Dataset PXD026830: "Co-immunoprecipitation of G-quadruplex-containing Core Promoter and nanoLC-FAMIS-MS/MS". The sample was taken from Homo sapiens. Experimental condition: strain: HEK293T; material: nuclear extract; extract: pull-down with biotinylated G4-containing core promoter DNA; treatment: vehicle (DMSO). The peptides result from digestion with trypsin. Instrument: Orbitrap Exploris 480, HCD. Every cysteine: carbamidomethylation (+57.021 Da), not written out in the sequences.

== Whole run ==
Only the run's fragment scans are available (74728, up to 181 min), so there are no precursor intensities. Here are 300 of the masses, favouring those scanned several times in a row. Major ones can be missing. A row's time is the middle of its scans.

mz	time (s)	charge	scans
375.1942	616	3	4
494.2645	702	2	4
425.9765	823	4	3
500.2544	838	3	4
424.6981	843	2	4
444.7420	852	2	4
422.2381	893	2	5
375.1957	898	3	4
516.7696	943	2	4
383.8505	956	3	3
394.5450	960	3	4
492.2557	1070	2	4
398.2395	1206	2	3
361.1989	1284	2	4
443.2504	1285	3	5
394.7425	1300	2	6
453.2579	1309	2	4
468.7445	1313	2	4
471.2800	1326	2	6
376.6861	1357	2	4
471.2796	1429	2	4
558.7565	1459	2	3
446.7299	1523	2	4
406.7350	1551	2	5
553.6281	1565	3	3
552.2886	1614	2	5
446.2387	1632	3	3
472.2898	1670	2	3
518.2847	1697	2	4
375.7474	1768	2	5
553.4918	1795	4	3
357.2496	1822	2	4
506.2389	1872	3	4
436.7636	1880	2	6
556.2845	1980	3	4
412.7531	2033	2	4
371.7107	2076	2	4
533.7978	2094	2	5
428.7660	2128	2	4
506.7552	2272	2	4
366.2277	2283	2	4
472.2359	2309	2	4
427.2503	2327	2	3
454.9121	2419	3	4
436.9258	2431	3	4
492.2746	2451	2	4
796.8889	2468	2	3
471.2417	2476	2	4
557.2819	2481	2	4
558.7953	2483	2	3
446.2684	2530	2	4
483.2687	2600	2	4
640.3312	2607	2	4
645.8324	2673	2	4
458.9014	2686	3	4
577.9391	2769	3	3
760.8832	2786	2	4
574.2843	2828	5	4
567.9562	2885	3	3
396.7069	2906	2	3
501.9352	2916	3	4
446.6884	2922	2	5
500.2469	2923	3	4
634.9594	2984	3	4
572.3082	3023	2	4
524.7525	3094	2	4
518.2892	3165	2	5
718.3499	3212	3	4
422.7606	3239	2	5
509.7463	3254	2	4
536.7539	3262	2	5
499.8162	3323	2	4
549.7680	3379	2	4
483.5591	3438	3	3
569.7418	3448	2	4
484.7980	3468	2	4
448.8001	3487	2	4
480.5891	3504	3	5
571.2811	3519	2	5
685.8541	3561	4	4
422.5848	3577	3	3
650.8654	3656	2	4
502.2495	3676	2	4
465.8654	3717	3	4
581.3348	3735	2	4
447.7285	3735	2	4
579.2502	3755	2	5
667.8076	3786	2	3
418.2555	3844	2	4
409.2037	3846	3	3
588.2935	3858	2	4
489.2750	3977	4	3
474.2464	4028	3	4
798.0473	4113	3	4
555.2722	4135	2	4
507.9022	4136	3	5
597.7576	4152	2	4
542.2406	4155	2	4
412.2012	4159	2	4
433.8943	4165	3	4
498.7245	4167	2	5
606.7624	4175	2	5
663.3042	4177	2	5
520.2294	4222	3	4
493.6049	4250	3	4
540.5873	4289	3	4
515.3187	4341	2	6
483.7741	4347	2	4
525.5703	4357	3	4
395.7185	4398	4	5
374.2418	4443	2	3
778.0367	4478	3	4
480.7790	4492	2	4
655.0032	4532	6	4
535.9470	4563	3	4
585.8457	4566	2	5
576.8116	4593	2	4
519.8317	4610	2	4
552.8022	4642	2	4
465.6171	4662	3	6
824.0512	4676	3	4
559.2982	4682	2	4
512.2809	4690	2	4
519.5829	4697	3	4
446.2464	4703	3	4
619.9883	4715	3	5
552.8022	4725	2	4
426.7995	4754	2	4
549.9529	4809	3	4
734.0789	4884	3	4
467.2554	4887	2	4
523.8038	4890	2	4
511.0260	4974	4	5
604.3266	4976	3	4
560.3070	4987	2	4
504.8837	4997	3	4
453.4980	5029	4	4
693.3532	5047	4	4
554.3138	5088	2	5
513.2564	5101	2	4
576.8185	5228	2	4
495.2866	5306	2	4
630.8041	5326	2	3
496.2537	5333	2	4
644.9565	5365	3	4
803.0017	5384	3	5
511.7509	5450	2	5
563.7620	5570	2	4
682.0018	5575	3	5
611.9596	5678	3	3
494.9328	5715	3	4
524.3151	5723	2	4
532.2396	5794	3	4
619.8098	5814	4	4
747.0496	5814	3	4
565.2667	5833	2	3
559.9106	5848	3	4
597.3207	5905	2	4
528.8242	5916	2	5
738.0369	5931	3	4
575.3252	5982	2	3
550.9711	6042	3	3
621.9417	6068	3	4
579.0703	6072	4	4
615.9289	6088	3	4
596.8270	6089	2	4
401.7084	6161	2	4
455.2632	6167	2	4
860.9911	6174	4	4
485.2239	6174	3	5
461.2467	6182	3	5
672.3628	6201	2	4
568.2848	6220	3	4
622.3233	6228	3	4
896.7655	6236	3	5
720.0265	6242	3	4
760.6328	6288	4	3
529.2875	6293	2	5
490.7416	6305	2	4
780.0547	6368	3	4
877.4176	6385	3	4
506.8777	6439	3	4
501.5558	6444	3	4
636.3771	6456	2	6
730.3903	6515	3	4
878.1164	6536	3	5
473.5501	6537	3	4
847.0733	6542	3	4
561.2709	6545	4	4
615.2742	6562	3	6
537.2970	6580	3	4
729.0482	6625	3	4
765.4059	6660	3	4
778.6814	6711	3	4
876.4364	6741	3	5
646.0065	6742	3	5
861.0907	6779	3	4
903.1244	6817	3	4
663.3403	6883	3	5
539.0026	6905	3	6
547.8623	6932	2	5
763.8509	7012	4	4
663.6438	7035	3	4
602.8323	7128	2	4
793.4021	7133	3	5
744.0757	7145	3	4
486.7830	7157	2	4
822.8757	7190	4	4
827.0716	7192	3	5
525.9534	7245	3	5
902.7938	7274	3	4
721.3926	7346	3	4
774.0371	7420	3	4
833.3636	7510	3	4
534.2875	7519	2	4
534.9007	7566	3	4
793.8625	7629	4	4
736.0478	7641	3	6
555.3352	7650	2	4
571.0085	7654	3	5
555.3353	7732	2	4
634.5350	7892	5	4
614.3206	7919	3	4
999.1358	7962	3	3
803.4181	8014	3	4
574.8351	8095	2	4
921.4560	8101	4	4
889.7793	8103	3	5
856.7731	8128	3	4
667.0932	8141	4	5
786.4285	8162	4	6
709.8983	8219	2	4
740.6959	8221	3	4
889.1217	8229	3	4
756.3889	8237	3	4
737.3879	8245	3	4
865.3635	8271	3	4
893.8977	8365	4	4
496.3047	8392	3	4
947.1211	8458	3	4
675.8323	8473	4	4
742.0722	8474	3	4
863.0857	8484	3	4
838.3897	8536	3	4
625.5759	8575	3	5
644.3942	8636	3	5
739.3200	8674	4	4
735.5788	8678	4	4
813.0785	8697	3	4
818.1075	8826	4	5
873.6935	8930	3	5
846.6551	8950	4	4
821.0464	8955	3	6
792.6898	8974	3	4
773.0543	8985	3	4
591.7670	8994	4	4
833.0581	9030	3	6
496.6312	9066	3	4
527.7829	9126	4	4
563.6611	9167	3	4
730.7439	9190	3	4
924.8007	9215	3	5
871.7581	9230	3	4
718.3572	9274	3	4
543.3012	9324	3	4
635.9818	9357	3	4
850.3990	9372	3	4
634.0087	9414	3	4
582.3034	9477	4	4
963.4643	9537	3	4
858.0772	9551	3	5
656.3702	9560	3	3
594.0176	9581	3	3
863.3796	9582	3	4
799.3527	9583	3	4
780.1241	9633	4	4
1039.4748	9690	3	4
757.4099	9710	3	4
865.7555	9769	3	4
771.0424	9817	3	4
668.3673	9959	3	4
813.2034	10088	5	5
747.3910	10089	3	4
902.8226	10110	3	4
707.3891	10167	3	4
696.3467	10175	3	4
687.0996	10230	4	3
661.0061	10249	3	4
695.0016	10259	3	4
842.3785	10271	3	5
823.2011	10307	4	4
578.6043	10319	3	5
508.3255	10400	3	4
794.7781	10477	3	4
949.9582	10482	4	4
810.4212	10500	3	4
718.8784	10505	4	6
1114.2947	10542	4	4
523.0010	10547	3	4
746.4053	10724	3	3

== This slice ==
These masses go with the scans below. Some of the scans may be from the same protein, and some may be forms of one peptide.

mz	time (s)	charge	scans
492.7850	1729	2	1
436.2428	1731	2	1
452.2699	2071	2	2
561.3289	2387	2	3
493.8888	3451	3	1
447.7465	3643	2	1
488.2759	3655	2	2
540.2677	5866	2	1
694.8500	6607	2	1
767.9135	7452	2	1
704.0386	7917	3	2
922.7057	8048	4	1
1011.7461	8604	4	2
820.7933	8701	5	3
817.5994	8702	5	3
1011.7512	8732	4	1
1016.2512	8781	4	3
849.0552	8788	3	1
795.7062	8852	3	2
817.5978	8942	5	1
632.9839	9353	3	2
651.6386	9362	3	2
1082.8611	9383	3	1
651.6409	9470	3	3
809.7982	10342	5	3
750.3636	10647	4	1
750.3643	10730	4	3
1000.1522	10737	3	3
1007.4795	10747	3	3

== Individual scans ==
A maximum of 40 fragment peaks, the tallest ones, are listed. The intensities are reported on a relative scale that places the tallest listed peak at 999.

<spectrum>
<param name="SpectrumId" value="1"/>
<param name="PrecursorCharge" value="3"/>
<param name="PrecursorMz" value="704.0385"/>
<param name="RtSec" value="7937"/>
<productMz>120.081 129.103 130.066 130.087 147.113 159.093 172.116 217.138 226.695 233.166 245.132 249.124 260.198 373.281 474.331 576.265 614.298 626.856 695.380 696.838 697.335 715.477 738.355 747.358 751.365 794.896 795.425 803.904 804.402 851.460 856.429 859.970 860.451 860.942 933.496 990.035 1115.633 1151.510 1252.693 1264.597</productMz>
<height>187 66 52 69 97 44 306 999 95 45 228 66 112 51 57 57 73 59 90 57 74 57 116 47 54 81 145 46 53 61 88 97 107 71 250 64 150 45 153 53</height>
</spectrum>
Sequence: MLFESLHHGLDDIQTLIK
Certainty: 0.99
Protein: tRNA (guanine(27)-N(2))-dimethyltransferase (TRMT1L, Q7Z2T5)
Fragment ions:
120.081: Imm-F
129.103: y1-H2O
130.087: y1-NH3
147.113: y1
217.138: a2
245.132: b2
260.198: y2
373.281: y3
474.331: y4
626.856: y11^2+
695.380: y12^2+
715.477: y6
859.970: y15^2+
933.496: y16^2+
990.035: y17^2+
1115.633: y10
1252.693: y11

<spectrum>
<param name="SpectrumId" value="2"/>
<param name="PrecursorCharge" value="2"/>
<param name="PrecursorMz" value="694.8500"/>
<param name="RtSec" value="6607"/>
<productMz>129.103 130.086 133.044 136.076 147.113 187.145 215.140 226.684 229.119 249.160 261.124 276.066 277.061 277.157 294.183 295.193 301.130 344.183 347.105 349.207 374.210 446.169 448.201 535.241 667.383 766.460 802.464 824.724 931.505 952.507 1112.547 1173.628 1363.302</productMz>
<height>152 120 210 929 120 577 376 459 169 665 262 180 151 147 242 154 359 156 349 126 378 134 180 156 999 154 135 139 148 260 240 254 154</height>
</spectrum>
Sequence: IYCDAVPYLFK
Certainty: 0.99
Protein: Lethal(3)malignant brain tumor-like protein 2 (L3MBTL2, Q969R5)
Fragment ions:
129.103: y1-H2O
130.086: y1-NH3
133.044: Imm-C(cam)
136.076: Imm-Y
147.113: y1
249.160: a2
261.124: int(PY)
276.066: int(CD)
277.157: b2
294.183: y2
347.105: int(CDA)
374.210: int(PYL)
446.169: int(CDAV)
667.383: y5
766.460: y6
952.507: y8
1112.547: y9

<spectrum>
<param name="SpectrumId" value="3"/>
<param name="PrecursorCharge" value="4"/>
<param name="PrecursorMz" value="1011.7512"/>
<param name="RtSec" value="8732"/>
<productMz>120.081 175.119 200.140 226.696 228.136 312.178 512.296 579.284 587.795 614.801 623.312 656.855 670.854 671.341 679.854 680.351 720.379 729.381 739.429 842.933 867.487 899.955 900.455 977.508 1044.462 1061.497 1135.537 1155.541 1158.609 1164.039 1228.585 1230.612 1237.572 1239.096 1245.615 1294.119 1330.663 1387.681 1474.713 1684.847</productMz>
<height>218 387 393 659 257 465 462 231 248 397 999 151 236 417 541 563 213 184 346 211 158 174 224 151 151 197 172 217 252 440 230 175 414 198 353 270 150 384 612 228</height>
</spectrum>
Sequence: QVFAENKDEIALVLFGT(-h2o)DGTDNPLSGGDQYQNITVHR
Certainty: 0.25
Runners-up: QVFAENKDEIALVLFGTDGT(-h2o)DNPLSGGDQYQNITVHR - 0.25; QVFAENKDEIALVLFGTD(-h2o)GTDNPLSGGDQYQNITVHR - 0.20; QVFAENKDEIALVLFGTDGTD(-h2o)NPLSGGDQYQNITVHR - 0.20
Protein: X-ray repair cross-complementing protein 5 (XRCC5, P13010)
Fragment ions, taking the likeliest candidate:
120.081: Imm-F
175.119: y1
200.140: a2
228.136: b2
312.178: y2
512.296: y4
579.284: b10-NH3^2+
587.795: b10^2+
614.801: b11-NH3^2+
623.312: b11^2+
670.854: b12-H2O^2+
671.341: b12-NH3^2+
679.854: b12^2+
680.351: b12^2+ M+1
720.379: b13-H2O^2+
729.381: b13^2+
739.429: y6
842.933: y15^2+
867.487: y7
899.955: y16^2+
900.455: y16^2+ M+1
1044.462: b9-NH3
1061.497: b9
1135.537: y21^2+
1155.541: y22-NH3^2+
1158.609: y9
1164.039: y22^2+
1228.585: b11-NH3
1237.572: y23^2+
1245.615: b11
1294.119: y24^2+
1330.663: y11
1387.681: y12
1474.713: y13
1684.847: y15

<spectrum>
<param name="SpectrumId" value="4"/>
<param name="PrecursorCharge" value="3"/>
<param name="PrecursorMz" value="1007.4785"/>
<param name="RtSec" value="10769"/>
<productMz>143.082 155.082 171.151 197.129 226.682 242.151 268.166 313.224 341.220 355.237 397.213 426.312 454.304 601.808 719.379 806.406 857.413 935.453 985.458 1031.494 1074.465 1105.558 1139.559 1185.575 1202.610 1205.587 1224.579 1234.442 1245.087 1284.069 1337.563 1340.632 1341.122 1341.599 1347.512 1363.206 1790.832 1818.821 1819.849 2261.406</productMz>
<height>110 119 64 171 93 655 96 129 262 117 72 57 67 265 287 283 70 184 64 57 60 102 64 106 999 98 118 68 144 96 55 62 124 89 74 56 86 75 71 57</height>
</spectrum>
Sequence: AAVVLCMDVGFTMSNSIPGIESPFEQAK, carrying a sodium ion in place of a proton (+21.982 Da) at an undetermined site
Certainty: 0.40
Protein: X-ray repair cross-complementing protein 5 (XRCC5, P13010), if the peptide is right
Fragment ions:
143.082: b2
155.082: int(PG)
242.151: b3
268.166: int(IPG)
313.224: a4
341.220: b4
397.213: int(PGIE)
426.312: a5
454.304: b5
601.808: y11^2+
719.379: y6
806.406: y7
935.453: y8
1105.558: y10
1185.575: y11-NH3
1202.610: y11
1284.069: y23^2+
1790.832: a17
1818.821: b17

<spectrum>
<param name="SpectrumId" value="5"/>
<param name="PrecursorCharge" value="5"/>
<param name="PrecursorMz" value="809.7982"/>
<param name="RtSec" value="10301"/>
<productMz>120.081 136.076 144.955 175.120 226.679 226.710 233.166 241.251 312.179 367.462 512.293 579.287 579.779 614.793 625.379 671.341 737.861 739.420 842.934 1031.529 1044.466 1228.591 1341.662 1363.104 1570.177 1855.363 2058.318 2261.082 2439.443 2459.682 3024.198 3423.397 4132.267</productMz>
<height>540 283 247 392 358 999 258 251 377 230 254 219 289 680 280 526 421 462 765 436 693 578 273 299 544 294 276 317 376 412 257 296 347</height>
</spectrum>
Sequence: (pyro)-QVFAENKDEIALVLFGTDGTDNPLSGGDQYQNITVHR
Certainty: 0.90
Protein: X-ray repair cross-complementing protein 5 (XRCC5, P13010)
Fragment ions:
120.081: Imm-F
136.076: Imm-Y
175.120: y1
312.179: y2
512.293: y4
579.287: b10^2+
614.793: b11^2+
625.379: y5
671.341: b12^2+
737.861: y13^2+
739.420: y6
842.934: y15^2+
1044.466: b9
1228.591: b11
1341.662: b12

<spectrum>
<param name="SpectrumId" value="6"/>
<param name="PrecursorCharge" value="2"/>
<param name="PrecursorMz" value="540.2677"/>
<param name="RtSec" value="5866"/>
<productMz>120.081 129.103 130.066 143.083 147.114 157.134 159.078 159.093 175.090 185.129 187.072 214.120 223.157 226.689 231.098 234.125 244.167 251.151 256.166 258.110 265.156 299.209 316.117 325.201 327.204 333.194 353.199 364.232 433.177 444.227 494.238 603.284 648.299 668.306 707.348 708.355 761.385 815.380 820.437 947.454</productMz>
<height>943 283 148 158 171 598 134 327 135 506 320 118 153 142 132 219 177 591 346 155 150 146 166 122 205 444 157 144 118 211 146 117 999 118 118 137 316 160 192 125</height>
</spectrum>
Sequence: no reliable match

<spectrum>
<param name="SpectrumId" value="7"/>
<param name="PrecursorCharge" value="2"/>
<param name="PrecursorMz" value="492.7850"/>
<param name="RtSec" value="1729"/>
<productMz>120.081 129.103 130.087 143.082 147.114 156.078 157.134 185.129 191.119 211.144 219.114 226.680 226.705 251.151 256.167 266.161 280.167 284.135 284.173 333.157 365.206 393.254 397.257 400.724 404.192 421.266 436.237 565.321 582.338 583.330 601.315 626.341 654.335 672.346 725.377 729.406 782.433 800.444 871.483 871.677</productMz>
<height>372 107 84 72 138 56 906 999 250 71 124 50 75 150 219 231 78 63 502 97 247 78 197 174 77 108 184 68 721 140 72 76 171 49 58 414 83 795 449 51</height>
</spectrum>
Sequence: LAAFGQLHK
Certainty: 0.99
Protein: Interleukin enhancer-binding factor 3 (ILF3, Q12906)
Fragment ions:
120.081: Imm-F
129.103: y1-H2O
130.087: y1-NH3
143.082: int(AA)
147.114: y1
157.134: a2
185.129: b2
191.119: int(AF-CO)
219.114: int(AF)
251.151: int(LH)
256.167: b3
266.161: y2-H2O
284.173: y2
333.157: int(FGQ)
365.206: y6^2+
397.257: y3
400.724: y7^2+
404.192: int(AFGQ)
582.338: y5
729.406: y6
800.444: y7
871.483: y8

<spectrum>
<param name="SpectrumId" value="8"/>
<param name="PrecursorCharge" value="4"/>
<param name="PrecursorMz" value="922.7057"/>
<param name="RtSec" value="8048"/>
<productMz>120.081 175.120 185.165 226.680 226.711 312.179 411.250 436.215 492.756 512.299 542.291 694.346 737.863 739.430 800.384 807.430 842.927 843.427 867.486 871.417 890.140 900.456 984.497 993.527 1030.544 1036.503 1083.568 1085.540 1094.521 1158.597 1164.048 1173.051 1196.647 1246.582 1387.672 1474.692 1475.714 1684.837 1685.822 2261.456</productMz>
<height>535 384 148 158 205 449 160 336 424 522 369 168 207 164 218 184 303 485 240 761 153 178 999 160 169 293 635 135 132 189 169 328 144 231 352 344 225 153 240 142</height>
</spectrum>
Relative to scan 5, the neutral mass is about 357.16 Da lighter. The peaks in common include that scan's y1, y2, y4, y6, y13^2+ and y15^2+. Moved by the same mass, divided by the ion's charge: that scan's b11 to 871.417 (b8 here), b11^2+ to 436.215 (b8^2+ here), b12 to 984.497 (b9 here), b12^2+ to 492.756 (b9^2+ here).
Sequence: AENKDEIALVLFGTDGTDNPLSGGDQYQNITVHR
Certainty: 0.99
Protein: X-ray repair cross-complementing protein 5 (XRCC5, P13010)
Fragment ions:
120.081: Imm-F
175.120: y1
312.179: y2
411.250: y3
436.215: b8^2+
492.756: b9^2+
512.299: y4
542.291: b10^2+
694.346: y12^2+
737.863: y13^2+
739.430: y6
800.384: b7
842.927: y15^2+
843.427: a8
867.486: y7
871.417: b8
984.497: b9
1030.544: y8
1036.503: y19^2+
1083.568: b10
1158.597: y9
1164.048: y22-H2O^2+
1173.051: y22^2+
1196.647: b11
1246.582: y23^2+
1387.672: y12
1474.692: y13
1684.837: y15

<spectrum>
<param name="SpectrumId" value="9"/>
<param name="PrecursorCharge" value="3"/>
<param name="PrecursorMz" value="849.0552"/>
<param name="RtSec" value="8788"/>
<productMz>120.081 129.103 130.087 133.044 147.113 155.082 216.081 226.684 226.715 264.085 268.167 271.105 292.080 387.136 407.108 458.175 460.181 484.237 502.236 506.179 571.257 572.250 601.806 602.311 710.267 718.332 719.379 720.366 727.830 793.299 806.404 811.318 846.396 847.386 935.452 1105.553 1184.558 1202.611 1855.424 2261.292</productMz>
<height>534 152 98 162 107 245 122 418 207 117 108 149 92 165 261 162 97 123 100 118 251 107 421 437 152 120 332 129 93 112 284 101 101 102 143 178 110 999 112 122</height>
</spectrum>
Sequence: CMDVGFTMSNSIPGIESPFEQAK
Certainty: 0.99
Protein: X-ray repair cross-complementing protein 5 (XRCC5, P13010)
Fragment ions:
120.081: Imm-F
129.103: y1-H2O
130.087: y1-NH3
133.044: a1
147.113: y1
155.082: int(PG)
264.085: a2
268.167: int(IPG)
292.080: b2
407.108: b3
502.236: int(PFEQ)
506.179: b4
601.806: y11^2+
602.311: y11^2+ M+1
710.267: b6
719.379: y6
793.299: b7-H2O
806.404: y7
811.318: b7
935.452: y8
1105.553: y10
1184.558: y22-NH3^2+
1202.611: y11

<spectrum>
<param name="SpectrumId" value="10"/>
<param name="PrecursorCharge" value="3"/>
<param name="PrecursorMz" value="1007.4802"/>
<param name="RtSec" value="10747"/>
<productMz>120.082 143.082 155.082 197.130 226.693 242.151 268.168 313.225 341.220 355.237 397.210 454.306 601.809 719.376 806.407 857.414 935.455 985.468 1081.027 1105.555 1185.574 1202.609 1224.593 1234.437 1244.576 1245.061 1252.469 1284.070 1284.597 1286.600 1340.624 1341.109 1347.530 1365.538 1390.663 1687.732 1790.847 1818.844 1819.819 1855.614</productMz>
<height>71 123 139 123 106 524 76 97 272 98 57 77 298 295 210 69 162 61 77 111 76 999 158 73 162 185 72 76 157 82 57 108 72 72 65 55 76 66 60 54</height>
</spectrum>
Sequence: AAVVLCMDVGFTMSNSIPGIESPFEQAK plus a sodium ion in place of a proton (+21.982 Da), site not determined
Certainty: 0.40
Protein: X-ray repair cross-complementing protein 5 (XRCC5, P13010), if the peptide is right
Fragment ions:
120.082: Imm-F
143.082: b2
155.082: int(PG)
242.151: b3
268.168: int(IPG)
313.225: a4
341.220: b4
397.210: int(PGIE)
454.306: b5
601.809: y11^2+
719.376: y6
806.407: y7
935.455: y8
1105.555: y10
1185.574: y11-NH3
1202.609: y11
1284.070: y23^2+
1286.600: b12
1340.624: y24^2+
1687.732: b16-H2O
1818.844: b17

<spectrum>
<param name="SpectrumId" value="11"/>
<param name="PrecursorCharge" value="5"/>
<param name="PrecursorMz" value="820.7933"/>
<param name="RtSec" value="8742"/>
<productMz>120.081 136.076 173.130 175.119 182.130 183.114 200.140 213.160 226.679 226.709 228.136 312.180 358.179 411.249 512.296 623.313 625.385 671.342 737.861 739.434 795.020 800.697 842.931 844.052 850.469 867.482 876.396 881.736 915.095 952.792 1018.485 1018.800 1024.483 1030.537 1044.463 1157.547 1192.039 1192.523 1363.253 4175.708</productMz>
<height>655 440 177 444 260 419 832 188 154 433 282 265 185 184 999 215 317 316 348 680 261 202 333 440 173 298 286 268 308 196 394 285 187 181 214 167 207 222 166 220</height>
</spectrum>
Sequence: QVFAENKDEIALVLFGTDGTDNPLSGGDQYQNITVHR with a potassium ion in place of a proton (+37.956 Da); the site is not settled
Certainty: 0.40
Protein: X-ray repair cross-complementing protein 5 (XRCC5, P13010), if the peptide is right
Fragment ions:
120.081: Imm-F
136.076: Imm-Y
175.119: y1
200.140: a2
213.160: int(LV)
228.136: b2
312.180: y2
358.179: b3-NH3
411.249: y3
512.296: y4
623.313: b11^2+
625.385: y5
671.342: b12-NH3^2+
737.861: y13^2+
739.434: y6
795.020: y22^3+
842.931: y15^2+
844.052: y23^3+
850.469: y7-NH3
867.482: y7
881.736: y24^3+
1030.537: y8
1044.463: b9-NH3
1157.547: b10-NH3
1192.039: y22^2+

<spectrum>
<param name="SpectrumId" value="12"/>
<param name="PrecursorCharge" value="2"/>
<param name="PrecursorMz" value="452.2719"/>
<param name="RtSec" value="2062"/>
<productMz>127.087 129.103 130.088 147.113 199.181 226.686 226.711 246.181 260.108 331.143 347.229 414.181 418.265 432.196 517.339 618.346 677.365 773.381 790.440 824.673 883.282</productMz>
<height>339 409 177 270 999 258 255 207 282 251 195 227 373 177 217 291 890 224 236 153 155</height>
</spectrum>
Sequence: LICVATVK
Certainty: 0.99
Protein: Lethal(3)malignant brain tumor-like protein 2 (L3MBTL2, Q969R5)
Fragment ions:
129.103: y1-H2O
130.088: y1-NH3
147.113: y1
199.181: a2
246.181: y2
260.108: int(CV)
331.143: int(CVA)
347.229: y3
418.265: y4
517.339: y5
677.365: y6

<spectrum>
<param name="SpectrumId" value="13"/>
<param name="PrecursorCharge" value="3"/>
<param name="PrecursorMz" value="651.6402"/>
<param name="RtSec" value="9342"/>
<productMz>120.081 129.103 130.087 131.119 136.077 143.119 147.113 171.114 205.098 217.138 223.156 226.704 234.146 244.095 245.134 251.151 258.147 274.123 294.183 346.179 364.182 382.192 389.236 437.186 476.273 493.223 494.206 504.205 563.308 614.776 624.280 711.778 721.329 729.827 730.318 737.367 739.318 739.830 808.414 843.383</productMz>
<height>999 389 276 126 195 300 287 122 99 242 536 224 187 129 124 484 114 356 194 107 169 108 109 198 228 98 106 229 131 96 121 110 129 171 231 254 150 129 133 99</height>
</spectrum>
Sequence: HLMLPDFDLLEDIESK and a potassium ion in place of a proton (+37.956 Da), position not fixed by the fragments
Certainty: 0.40
Protein: X-ray repair cross-complementing protein 5 (XRCC5, P13010), if the peptide is right
Fragment ions:
120.081: Imm-F
129.103: y1-H2O
130.087: y1-NH3
147.113: y1
217.138: int(LM-CO)
223.156: a2
234.146: y2
245.134: int(LM)
251.151: b2
364.182: b3-H2O
382.192: b3
476.273: y4
504.205: b8^2+
614.776: y10-H2O^2+
729.827: y12^2+
730.318: b12-H2O^2+
843.383: y14-NH3^2+

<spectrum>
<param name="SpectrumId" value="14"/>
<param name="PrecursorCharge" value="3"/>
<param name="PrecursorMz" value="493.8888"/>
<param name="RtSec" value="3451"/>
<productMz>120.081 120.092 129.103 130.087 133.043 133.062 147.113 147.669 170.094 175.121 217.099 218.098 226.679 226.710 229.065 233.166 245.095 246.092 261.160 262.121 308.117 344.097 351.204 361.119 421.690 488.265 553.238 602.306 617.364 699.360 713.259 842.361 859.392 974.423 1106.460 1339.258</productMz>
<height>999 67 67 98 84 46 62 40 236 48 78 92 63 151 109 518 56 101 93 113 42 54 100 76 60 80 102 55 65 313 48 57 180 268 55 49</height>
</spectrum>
Sequence: LFNMDCPNHGFK
Certainty: 0.99
Protein: Lethal(3)malignant brain tumor-like protein 2 (L3MBTL2, Q969R5)
Fragment ions:
120.081: Imm-F
129.103: y1-H2O
130.087: y1-NH3
133.043: Imm-C(cam)
147.113: y1
218.098: int(NM-CO)
233.166: a2
246.092: int(NM)
261.160: b2
262.121: int(FN)
351.204: y3
361.119: int(NMD)
421.690: y7-NH3^2+
488.265: y4
553.238: y9^2+
602.306: y5
699.360: y6
842.361: y7-NH3
859.392: y7
974.423: y8

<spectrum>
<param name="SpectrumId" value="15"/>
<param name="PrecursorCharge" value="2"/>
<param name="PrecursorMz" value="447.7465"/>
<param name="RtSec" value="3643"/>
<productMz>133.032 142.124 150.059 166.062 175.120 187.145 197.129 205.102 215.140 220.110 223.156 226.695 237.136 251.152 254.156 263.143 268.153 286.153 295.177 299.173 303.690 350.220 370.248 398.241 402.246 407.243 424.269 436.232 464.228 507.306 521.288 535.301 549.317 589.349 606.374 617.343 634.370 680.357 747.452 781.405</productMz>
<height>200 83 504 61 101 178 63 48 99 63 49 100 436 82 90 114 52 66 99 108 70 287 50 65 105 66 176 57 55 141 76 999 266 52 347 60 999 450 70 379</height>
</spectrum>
Sequence: ITMFVQR
Certainty: 0.99
Protein: X-ray repair cross-complementing protein 5 (XRCC5, P13010)
Fragment ions:
175.120: y1
187.145: a2
197.129: b2-H2O
215.140: b2
286.153: y2-NH3
402.246: y3
549.317: y4
680.357: y5
781.405: y6

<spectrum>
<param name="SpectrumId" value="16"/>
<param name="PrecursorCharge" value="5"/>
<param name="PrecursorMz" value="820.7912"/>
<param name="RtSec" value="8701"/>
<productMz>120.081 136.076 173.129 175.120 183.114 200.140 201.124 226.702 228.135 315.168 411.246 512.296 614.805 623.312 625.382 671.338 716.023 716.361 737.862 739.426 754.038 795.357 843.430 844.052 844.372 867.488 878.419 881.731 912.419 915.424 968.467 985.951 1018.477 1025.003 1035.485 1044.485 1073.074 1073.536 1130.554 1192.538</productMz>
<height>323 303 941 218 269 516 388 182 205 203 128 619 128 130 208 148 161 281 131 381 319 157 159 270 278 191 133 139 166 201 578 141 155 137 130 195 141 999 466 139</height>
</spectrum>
Sequence: QVFAENKDEIALVLFGTDGTDNPLSGGDQYQNITVHR with a calcium ion in place of two protons (+37.947 Da); the site is not settled
Certainty: 0.40
Protein: X-ray repair cross-complementing protein 5 (XRCC5, P13010), if the peptide is right
Fragment ions:
120.081: Imm-F
136.076: Imm-Y
175.120: y1
200.140: a2
228.135: b2
315.168: int(LSGG)
411.246: y3
512.296: y4
614.805: b11-NH3^2+
623.312: b11^2+
625.382: y5
671.338: b12-NH3^2+
737.862: y13^2+
739.426: y6
867.488: y7
881.731: y24^3+
915.424: b8-NH3

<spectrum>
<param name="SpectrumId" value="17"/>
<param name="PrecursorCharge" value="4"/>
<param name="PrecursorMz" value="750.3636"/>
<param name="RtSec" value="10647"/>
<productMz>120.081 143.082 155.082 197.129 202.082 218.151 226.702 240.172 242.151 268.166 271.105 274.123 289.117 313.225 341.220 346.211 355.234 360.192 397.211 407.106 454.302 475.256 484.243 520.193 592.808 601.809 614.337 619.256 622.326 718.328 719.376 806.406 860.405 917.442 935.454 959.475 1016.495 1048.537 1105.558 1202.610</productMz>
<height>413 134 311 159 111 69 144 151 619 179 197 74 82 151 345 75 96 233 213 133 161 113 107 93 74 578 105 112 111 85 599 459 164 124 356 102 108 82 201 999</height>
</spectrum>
Relative to scan 9, the neutral mass is about 453.28 Da heavier. The peaks in common include scan 9's y6, y7, y8, y10, y11 and y11^2+. Shifted by that mass: scan 9's b3 to 860.405 (b8 here), b4 to 959.475 (b9 here).
Sequence: AAVVLCMDVGFTMSNSIPGIESPFEQAK
Certainty: 0.99
Protein: X-ray repair cross-complementing protein 5 (XRCC5, P13010)
Fragment ions:
120.081: Imm-F
143.082: b2
155.082: int(PG)
202.082: int(SN)
218.151: y2
242.151: b3
268.166: int(IPG)
271.105: int(SNS-H2O)
274.123: int(LC)
289.117: int(SNS)
313.225: a4
341.220: b4
346.211: y3
360.192: y6^2+
397.211: int(PGIE)
407.106: int(CMD)
454.302: b5
475.256: y4
484.243: int(PGIES)
520.193: int(LCMD)
592.808: y11-H2O^2+
601.809: y11^2+
614.337: b6
622.326: y5
719.376: y6
806.406: y7
860.405: b8
917.442: y8-H2O
935.454: y8
959.475: b9
1016.495: b10
1048.537: y9
1105.558: y10
1202.610: y11

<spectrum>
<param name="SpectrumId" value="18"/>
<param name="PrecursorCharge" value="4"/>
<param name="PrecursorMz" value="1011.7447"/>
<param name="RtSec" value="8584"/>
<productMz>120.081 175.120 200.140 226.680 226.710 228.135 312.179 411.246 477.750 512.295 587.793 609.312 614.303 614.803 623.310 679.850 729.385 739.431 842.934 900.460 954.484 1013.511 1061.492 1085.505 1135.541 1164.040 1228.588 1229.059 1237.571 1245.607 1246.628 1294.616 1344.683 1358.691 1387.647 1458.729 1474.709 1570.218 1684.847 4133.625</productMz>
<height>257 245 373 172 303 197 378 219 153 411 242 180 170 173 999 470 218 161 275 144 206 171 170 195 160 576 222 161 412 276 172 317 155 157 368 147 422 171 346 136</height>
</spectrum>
Sequence: QVFAENKDEIALVLFGT(-h2o)DGTDNPLSGGDQYQNITVHR
Certainty: 0.10
Runners-up: QVFAENKDEIALVLFGTDGT(-h2o)DNPLSGGDQYQNITVHR - 0.10; QVFAENKDEIALVLFGTD(-h2o)GTDNPLSGGDQYQNITVHR - 0.05; QVFAENKDEIALVLFGTDGTD(-h2o)NPLSGGDQYQNITVHR - 0.05
Protein: X-ray repair cross-complementing protein 5 (XRCC5, P13010), if the peptide is right
Fragment ions, taking the likeliest candidate:
120.081: Imm-F
175.120: y1
200.140: a2
228.135: b2
312.179: y2
411.246: y3
512.295: y4
587.793: b10^2+
614.303: b11-H2O^2+
614.803: b11-NH3^2+
623.310: b11^2+
679.850: b12^2+
729.385: b13^2+
739.431: y6
842.934: y15^2+
1013.511: y8-NH3
1061.492: b9
1085.505: y20-NH3^2+
1135.541: y21^2+
1164.040: y22^2+
1228.588: b11-NH3
1229.059: y23-NH3^2+
1237.571: y23^2+
1245.607: b11
1358.691: b12
1474.709: y13
1684.847: y15

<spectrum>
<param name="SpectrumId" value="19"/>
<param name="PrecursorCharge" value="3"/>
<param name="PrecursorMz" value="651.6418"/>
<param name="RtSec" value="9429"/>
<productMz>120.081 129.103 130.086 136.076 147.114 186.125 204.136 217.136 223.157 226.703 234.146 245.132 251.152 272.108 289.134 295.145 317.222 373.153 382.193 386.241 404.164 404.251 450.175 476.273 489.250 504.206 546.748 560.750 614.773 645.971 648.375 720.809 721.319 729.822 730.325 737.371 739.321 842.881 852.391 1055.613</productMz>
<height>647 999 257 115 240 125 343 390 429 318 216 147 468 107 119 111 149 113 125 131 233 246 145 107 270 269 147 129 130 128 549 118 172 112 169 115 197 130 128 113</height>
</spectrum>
Sequence: HLMLPDFDLLEDIESK and a potassium ion in place of a proton (+37.956 Da), position not fixed by the fragments
Certainty: 0.90
Protein: X-ray repair cross-complementing protein 5 (XRCC5, P13010)
Fragment ions:
120.081: Imm-F
129.103: y1-H2O
130.086: y1-NH3
147.114: y1
217.136: int(LM-CO)
223.157: a2
234.146: y2
245.132: int(LM)
251.152: b2
382.193: b3
476.273: y4
504.206: b8^2+
560.750: b9^2+
614.773: y10-H2O^2+
645.971: precursor-NH3^3+
720.809: y12-H2O^2+
721.319: y12-NH3^2+
729.822: y12^2+
730.325: b12-H2O^2+
739.321: b12^2+
842.881: y14-H2O^2+

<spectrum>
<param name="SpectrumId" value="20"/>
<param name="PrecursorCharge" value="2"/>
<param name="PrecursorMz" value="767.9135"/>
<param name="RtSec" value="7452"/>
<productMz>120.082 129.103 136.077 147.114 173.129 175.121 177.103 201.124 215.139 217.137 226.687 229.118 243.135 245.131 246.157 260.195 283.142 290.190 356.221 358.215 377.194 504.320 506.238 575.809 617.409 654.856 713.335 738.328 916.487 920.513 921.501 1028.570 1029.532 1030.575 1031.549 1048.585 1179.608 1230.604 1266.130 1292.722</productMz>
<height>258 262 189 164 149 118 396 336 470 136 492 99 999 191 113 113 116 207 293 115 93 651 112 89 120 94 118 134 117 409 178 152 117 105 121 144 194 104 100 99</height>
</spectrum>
Sequence: IELMQSSELPFIK
Certainty: 0.99
Protein: Unconventional myosin-Ie (MYO1E, Q12965)
Fragment ions:
120.082: Imm-F
129.103: y1-H2O
147.114: y1
215.139: a2
217.137: int(LM-CO)
243.135: b2
245.131: int(LM)
260.195: y2
356.221: b3
358.215: int(LPF)
504.320: y4
617.409: y5
920.513: y8
1030.575: y9-H2O
1031.549: y9-NH3
1048.585: y9
1179.608: y10

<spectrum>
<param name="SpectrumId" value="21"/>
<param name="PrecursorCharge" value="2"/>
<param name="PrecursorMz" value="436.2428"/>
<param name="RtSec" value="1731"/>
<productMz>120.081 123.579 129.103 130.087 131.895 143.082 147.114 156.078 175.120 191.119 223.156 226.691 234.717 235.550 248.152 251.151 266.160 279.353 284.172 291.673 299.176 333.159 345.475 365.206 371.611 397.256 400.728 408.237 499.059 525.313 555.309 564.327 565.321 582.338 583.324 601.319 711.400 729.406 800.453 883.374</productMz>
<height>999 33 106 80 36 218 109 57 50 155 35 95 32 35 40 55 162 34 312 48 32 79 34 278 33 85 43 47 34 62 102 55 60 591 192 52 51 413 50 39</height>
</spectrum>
Compared with scan 7, this peptide measures about 113.08 Da lighter. The peaks in common include scan 7's y1, y2, y3, y5, y6, y6^2+, y7 and y7^2+. Shifted by that mass: that scan's b3 to 143.082 (b2 here).
Sequence: AAFGQLHK
Certainty: 0.99
Protein: Interleukin enhancer-binding factor 3 (ILF3, Q12906)
Fragment ions:
120.081: Imm-F
129.103: y1-H2O
130.087: y1-NH3
143.082: b2
147.114: y1
223.156: int(LH-CO)
251.151: int(LH)
266.160: y2-H2O
284.172: y2
291.673: y5^2+
333.159: int(FGQ)
365.206: y6^2+
397.256: y3
400.728: y7^2+
525.313: y4
582.338: y5
729.406: y6
800.453: y7

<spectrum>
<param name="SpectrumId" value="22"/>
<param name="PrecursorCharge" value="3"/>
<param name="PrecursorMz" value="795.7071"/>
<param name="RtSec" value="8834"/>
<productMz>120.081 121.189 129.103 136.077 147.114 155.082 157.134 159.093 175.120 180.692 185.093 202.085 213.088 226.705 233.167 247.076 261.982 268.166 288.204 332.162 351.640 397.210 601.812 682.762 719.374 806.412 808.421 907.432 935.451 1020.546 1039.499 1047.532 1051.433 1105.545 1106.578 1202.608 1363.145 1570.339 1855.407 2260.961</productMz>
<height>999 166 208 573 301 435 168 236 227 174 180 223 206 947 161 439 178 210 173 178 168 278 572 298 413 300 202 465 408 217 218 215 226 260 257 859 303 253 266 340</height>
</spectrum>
Compared with scan 9, the neutral mass is about 160.04 Da lighter. Shared peaks include that scan's y1, y6, y7, y8, y10, y11 and y11^2+.
Sequence: MDVGFTMSNSIPGIESPFEQAK
Certainty: 0.90
Protein: X-ray repair cross-complementing protein 5 (XRCC5, P13010)
Fragment ions:
120.081: Imm-F
129.103: y1-H2O
147.114: y1
247.076: b2
268.166: int(IPG)
332.162: int(SPF)
397.210: int(PGIE)
601.812: y11^2+
719.374: y6
806.412: y7
935.451: y8
1105.545: y10
1202.608: y11

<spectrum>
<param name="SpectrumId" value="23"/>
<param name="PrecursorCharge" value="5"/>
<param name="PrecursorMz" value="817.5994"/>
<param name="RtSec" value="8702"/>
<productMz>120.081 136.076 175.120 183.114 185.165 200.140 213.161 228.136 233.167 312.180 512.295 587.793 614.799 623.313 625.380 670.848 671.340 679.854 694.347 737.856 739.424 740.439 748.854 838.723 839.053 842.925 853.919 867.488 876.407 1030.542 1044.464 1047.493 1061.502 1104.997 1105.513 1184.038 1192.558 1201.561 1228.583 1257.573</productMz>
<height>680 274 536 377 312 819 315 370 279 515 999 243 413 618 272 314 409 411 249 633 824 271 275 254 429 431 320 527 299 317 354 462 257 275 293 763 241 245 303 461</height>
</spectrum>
Relative to scan 5, this peptide measures about 39.01 Da heavier. Shared peaks include scan 5's y1, y2, y4, y5, y6, y13^2+ and y15^2+.
Sequence: QVFAENKDEIALVLFGTDGTDNPLSGGDQYQNITVHR with a sodium ion in place of a proton (+21.982 Da) (unlocalised)
Certainty: 0.90
Protein: X-ray repair cross-complementing protein 5 (XRCC5, P13010)
Fragment ions:
120.081: Imm-F
136.076: Imm-Y
175.120: y1
185.165: int(LV-CO)
200.140: a2
213.161: int(LV)
228.136: b2
312.180: y2
512.295: y4
587.793: b10^2+
614.799: b11-NH3^2+
623.313: b11^2+
625.380: y5
670.848: b12-H2O^2+
671.340: b12-NH3^2+
679.854: b12^2+
694.347: y12^2+
737.856: y13^2+
739.424: y6
838.723: y23^3+
839.053: y23^3+ M+1
842.925: y15^2+
867.488: y7
876.407: y24^3+
1030.542: y8
1044.464: b9-NH3
1047.493: y19^2+
1061.502: b9
1104.997: y20^2+
1184.038: y22^2+
1228.583: b11-NH3
1257.573: y23^2+

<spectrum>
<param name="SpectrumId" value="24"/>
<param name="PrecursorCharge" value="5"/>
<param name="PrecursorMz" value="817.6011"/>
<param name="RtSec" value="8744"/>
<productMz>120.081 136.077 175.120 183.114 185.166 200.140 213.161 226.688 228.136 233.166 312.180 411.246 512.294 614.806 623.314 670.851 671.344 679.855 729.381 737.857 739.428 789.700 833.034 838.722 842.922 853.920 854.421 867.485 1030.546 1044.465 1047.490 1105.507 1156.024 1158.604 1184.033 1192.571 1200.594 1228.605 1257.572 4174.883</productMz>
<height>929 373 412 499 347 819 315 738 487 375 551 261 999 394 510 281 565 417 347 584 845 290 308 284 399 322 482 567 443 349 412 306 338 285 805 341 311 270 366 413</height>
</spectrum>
Sequence: QVFAENKDEIALVLFGTDGTDNPLSGGDQYQNITVHR and a sodium ion in place of a proton (+21.982 Da), position not fixed by the fragments
Certainty: 0.40
Protein: X-ray repair cross-complementing protein 5 (XRCC5, P13010), if the peptide is right
Fragment ions:
120.081: Imm-F
136.077: Imm-Y
175.120: y1
185.166: int(LV-CO)
200.140: a2
213.161: int(LV)
228.136: b2
312.180: y2
411.246: y3
512.294: y4
614.806: b11-NH3^2+
623.314: b11^2+
670.851: b12-H2O^2+
671.344: b12-NH3^2+
679.855: b12^2+
729.381: b13^2+
737.857: y13^2+
739.428: y6
789.700: y22^3+
838.722: y23^3+
842.922: y15^2+
867.485: y7
1030.546: y8
1044.465: b9-NH3
1047.490: y19^2+
1158.604: y9
1184.033: y22^2+
1228.605: b11-NH3
1257.572: y23^2+

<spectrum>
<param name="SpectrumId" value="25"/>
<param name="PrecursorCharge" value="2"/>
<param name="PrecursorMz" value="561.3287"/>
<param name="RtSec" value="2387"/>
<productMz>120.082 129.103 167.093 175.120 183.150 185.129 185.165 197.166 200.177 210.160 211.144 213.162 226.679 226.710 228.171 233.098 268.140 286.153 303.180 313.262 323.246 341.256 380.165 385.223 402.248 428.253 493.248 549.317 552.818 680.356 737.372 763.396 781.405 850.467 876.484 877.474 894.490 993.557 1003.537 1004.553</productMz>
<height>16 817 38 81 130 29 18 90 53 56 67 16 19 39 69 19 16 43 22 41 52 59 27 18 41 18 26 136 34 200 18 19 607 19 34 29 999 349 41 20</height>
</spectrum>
Relative to scan 15, this peptide measures about 227.16 Da heavier. Recurring here: scan 15's y1, y3, y4, y5 and y6.
Sequence: KVITMFVQR
Certainty: 0.99
Protein: X-ray repair cross-complementing protein 5 (XRCC5, P13010)
Fragment ions:
120.082: Imm-F
175.120: y1
185.165: int(VI-CO)
200.177: a2
210.160: b2-H2O
211.144: b2-NH3
213.162: int(VI)
228.171: b2
233.098: int(TM)
286.153: y2-NH3
303.180: y2
313.262: a3
323.246: b3-H2O
341.256: b3
380.165: int(TMF)
385.223: y3-NH3
402.248: y3
493.248: int(ITMF)
549.317: y4
552.818: precursor-NH3^2+
680.356: y5
763.396: y6-H2O
781.405: y6
876.484: y7-H2O
894.490: y7
993.557: y8

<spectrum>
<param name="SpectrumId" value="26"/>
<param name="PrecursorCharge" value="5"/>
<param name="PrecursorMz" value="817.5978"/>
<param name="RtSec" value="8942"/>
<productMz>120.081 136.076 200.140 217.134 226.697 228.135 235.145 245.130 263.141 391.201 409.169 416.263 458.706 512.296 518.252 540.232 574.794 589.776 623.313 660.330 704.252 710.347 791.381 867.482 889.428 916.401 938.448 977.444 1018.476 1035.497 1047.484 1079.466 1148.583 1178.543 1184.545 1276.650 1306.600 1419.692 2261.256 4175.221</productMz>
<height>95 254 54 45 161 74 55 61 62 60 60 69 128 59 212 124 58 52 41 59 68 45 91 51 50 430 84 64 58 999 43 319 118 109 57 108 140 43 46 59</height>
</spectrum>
Sequence: QVFAENKDEIALVLFGTDGTDNPLSGGDQYQNITVHR plus a sodium ion in place of a proton (+21.982 Da), site not determined
Certainty: 0.40
Protein: X-ray repair cross-complementing protein 5 (XRCC5, P13010), if the peptide is right
Fragment ions:
120.081: Imm-F
136.076: Imm-Y
200.140: a2
228.135: b2
512.296: y4
623.313: b11^2+
867.482: y7

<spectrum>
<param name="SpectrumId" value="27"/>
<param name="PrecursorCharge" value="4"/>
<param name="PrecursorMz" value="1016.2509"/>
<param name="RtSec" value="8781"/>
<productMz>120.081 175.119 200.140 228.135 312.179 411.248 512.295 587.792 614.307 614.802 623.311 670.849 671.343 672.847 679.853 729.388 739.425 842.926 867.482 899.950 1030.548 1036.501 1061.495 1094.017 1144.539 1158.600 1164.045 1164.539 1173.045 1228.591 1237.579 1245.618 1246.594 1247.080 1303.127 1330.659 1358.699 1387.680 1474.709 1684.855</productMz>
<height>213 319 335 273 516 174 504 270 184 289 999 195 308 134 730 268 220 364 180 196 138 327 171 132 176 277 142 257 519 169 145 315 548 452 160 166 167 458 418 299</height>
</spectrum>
Relative to scan 5, the neutral mass is about 17.02 Da heavier. Recurring here: scan 5's y1, y2, y4, y6 and y15^2+. Moved by the same mass, divided by the ion's charge: that scan's b9 to 1061.495, b10^2+ to 587.792, b11 to 1245.618, b11^2+ to 623.311, b12 to 1358.699.
Sequence: QVFAENKDEIALVLFGTDGTDNPLSGGDQYQNITVHR
Certainty: 0.99
Protein: X-ray repair cross-complementing protein 5 (XRCC5, P13010)
Fragment ions:
120.081: Imm-F
175.119: y1
200.140: a2
228.135: b2
312.179: y2
411.248: y3
512.295: y4
587.792: b10^2+
614.307: b11-H2O^2+
614.802: b11-NH3^2+
623.311: b11^2+
670.849: b12-H2O^2+
671.343: b12-NH3^2+
679.853: b12^2+
729.388: b13^2+
739.425: y6
842.926: y15^2+
867.482: y7
899.950: y16^2+
1030.548: y8
1036.501: y19^2+
1061.495: b9
1094.017: y20^2+
1144.539: y21^2+
1158.600: y9
1164.045: y22-H2O^2+
1164.539: y22-NH3^2+
1173.045: y22^2+
1228.591: b11-NH3
1237.579: y23-H2O^2+
1245.618: b11
1303.127: y24^2+
1330.659: y11
1358.699: b12
1387.680: y12
1474.709: y13
1684.855: y15

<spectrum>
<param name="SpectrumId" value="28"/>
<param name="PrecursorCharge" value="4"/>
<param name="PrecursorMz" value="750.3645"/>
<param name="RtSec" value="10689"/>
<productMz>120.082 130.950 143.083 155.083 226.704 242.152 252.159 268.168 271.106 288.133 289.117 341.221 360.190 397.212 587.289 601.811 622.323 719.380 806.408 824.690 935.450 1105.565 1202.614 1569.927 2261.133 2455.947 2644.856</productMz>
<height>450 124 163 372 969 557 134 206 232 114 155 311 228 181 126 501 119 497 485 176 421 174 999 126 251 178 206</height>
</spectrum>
Same precursor as scan 17. Shared peaks include that scan's y5, y6, y6^2+, y7, y8, y10, y11 and y11^2+.
Sequence: AAVVLCMDVGFTMSNSIPGIESPFEQAK
Certainty: 0.90
Protein: X-ray repair cross-complementing protein 5 (XRCC5, P13010)
Fragment ions:
120.082: Imm-F
143.083: b2
155.083: int(PG)
242.152: b3
268.168: int(IPG)
271.106: int(SNS-H2O)
289.117: int(SNS)
341.221: b4
360.190: y6^2+
397.212: int(PGIE)
601.811: y11^2+
622.323: y5
719.380: y6
806.408: y7
935.450: y8
1105.565: y10
1202.614: y11

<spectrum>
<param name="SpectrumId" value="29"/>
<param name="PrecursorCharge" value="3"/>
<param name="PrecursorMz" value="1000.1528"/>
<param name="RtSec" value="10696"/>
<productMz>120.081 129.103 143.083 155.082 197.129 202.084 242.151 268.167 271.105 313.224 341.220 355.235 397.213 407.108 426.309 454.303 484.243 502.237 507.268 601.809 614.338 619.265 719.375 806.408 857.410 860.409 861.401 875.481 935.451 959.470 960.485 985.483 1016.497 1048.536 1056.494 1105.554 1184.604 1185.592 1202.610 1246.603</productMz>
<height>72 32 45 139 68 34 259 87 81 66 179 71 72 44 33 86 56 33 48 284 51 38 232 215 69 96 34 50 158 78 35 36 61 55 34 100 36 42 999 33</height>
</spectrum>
Same neutral mass as scan 28, at another charge and at about the same time. Shared peaks include that scan's b3, b4, y6, y7, y8, y10, y11 and y11^2+.
Sequence: AAVVLCMDVGFTMSNSIPGIESPFEQAK
Certainty: 0.99
Protein: X-ray repair cross-complementing protein 5 (XRCC5, P13010)
Fragment ions:
120.081: Imm-F
129.103: y1-H2O
143.083: b2
155.082: int(PG)
202.084: int(SN)
242.151: b3
268.167: int(IPG)
313.224: a4
341.220: b4
397.213: int(PGIE)
407.108: int(CMD)
426.309: a5
454.303: b5
484.243: int(PGIES)
601.809: y11^2+
614.338: b6
719.375: y6
806.408: y7
860.409: b8
935.451: y8
959.470: b9
1016.497: b10
1048.536: y9
1105.554: y10
1184.604: y11-H2O
1185.592: y11-NH3
1202.610: y11
1246.603: b12-H2O

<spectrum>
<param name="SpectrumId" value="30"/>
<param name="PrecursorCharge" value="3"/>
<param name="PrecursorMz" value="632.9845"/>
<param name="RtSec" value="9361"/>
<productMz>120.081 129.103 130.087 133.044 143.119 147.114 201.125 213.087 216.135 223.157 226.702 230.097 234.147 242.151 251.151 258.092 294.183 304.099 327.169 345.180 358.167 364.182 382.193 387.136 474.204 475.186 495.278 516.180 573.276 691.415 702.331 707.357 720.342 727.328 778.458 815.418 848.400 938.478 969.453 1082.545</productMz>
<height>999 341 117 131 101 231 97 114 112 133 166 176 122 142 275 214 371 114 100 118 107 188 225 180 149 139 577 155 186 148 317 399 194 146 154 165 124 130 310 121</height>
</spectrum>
Against scan 19, the neutral mass is about 55.97 Da lighter. Shared peaks include that scan's b2, b3, y1 and y2.
Sequence: HLMLPDFDLLEDIE(-h2o)SK
Certainty: 0.70
Runners-up: HLMLPDFDLLEDIES(-h2o)K - 0.15
Protein: X-ray repair cross-complementing protein 5 (XRCC5, P13010)
Fragment ions, taking the likeliest candidate:
120.081: Imm-F
129.103: y1-H2O
130.087: y1-NH3
147.114: y1
213.087: int(PD)
216.135: y2-H2O
223.157: a2
234.147: y2
251.151: b2
327.169: y3-H2O
345.180: y3
364.182: b3-H2O
382.193: b3
475.186: int(PDFD)
495.278: b4
702.331: y6
707.357: b6
720.342: b12^2+
815.418: y7
969.453: b8
1082.545: b9

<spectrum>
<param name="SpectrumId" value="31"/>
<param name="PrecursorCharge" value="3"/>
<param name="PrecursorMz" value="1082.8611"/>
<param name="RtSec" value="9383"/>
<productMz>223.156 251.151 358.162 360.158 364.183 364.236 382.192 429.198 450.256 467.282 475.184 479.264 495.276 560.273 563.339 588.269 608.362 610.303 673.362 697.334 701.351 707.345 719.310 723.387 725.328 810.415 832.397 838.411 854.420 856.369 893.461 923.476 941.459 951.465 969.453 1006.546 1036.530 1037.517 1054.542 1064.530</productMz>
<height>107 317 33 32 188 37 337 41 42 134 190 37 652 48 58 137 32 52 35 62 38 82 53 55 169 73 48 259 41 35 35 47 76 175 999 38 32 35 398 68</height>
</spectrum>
Sequence: unknown

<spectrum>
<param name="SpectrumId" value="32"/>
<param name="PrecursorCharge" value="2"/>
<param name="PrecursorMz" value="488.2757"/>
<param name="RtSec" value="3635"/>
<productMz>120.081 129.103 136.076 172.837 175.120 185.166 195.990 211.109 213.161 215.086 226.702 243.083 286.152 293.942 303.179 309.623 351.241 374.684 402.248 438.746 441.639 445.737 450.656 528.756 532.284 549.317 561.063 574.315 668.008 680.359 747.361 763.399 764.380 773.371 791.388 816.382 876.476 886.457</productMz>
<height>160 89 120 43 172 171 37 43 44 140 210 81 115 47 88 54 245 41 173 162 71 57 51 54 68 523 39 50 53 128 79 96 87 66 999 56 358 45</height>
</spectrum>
Against scan 15, the neutral mass is about 81.06 Da heavier. Recurring here: that scan's y1, y3, y4 and y5.
Sequence: VIT(-h2o)MFVQR
Certainty: 0.90
Protein: X-ray repair cross-complementing protein 5 (XRCC5, P13010)
Fragment ions:
120.081: Imm-F
175.120: y1
185.166: a2
213.161: b2
215.086: int(T(-h2o)M)
286.152: y2-NH3
303.179: y2
402.248: y3
438.746: y7^2+
532.284: y4-NH3
549.317: y4
574.315: b5
680.359: y5
763.399: y6
876.476: y7

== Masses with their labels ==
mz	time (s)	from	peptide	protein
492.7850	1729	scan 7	LAAFGQLHK	ILF3
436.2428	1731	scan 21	AAFGQLHK	ILF3
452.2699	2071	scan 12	LICVATVK	L3MBTL2
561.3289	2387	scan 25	KVITMFVQR	XRCC5
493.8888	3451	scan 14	LFNMDCPNHGFK	L3MBTL2
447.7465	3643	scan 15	ITMFVQR	XRCC5
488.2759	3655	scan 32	VIT(-h2o)MFVQR	XRCC5
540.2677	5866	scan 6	unknown	-
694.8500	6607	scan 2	IYCDAVPYLFK	L3MBTL2
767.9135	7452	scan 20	IELMQSSELPFIK	MYO1E
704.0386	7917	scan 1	MLFESLHHGLDDIQTLIK	TRMT1L
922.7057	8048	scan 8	AENKDEIALVLFGTDGTDNPLSGGDQYQNITVHR	XRCC5
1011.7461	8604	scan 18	QVFAENKDEIALVLFGT(-h2o)DGTDNPLSGGDQYQNITVHR (only a guess)	XRCC5, if the peptide is right
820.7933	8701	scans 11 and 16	QVFAENKDEIALVLFGTDGTDNPLSGGDQYQNITVHR and a potassium ion in place of a proton (+37.956 Da), position not fixed by the fragments (only a guess)	XRCC5, if the peptide is right
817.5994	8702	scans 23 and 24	QVFAENKDEIALVLFGTDGTDNPLSGGDQYQNITVHR, carrying a sodium ion in place of a proton (+21.982 Da) at an undetermined site	XRCC5
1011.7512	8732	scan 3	QVFAENKDEIALVLFGT(-h2o)DGTDNPLSGGDQYQNITVHR (site uncertain)	XRCC5
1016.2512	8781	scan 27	QVFAENKDEIALVLFGTDGTDNPLSGGDQYQNITVHR	XRCC5
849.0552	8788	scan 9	CMDVGFTMSNSIPGIESPFEQAK	XRCC5
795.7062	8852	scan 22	MDVGFTMSNSIPGIESPFEQAK	XRCC5
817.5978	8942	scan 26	QVFAENKDEIALVLFGTDGTDNPLSGGDQYQNITVHR with a sodium ion in place of a proton (+21.982 Da) (unlocalised) (only a guess)	XRCC5, if the peptide is right
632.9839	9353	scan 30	HLMLPDFDLLEDIE(-h2o)SK (site uncertain)	XRCC5
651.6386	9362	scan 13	HLMLPDFDLLEDIESK with a potassium ion in place of a proton (+37.956 Da); the site is not settled (only a guess)	XRCC5, if the peptide is right
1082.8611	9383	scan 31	unknown	-
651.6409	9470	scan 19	HLMLPDFDLLEDIESK plus a potassium ion in place of a proton (+37.956 Da), site not determined	XRCC5
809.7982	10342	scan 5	(pyro)-QVFAENKDEIALVLFGTDGTDNPLSGGDQYQNITVHR	XRCC5
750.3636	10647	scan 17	AAVVLCMDVGFTMSNSIPGIESPFEQAK	XRCC5
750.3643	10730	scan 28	AAVVLCMDVGFTMSNSIPGIESPFEQAK	XRCC5
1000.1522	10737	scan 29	AAVVLCMDVGFTMSNSIPGIESPFEQAK	XRCC5
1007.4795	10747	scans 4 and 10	AAVVLCMDVGFTMSNSIPGIESPFEQAK with a sodium ion in place of a proton (+21.982 Da) (unlocalised) (only a guess)	XRCC5, if the peptide is right

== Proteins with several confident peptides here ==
- Scans 2, 12 and 14: 3 peptides of Lethal(3)malignant brain tumor-like protein 2 (L3MBTL2, Q969R5). These scans cover residues 406-416, 526-537 and 552-559 of its 705 residues.
- Scans 3, 5, 8, 9, 15, 17, 19, 22, 23, 25, 27, 28, 29, 30 and 32: 9 peptides of X-ray repair cross-complementing protein 5 (XRCC5, P13010). These scans cover residues 8-97 of its 732 residues. Scans 4, 10, 11, 13, 16, 18, 24 and 26 may belong here too.
- Scans 7 and 21: 2 peptides of Interleukin enhancer-binding factor 3 (ILF3, Q12906). These scans cover residues 324-332 of its 894 residues.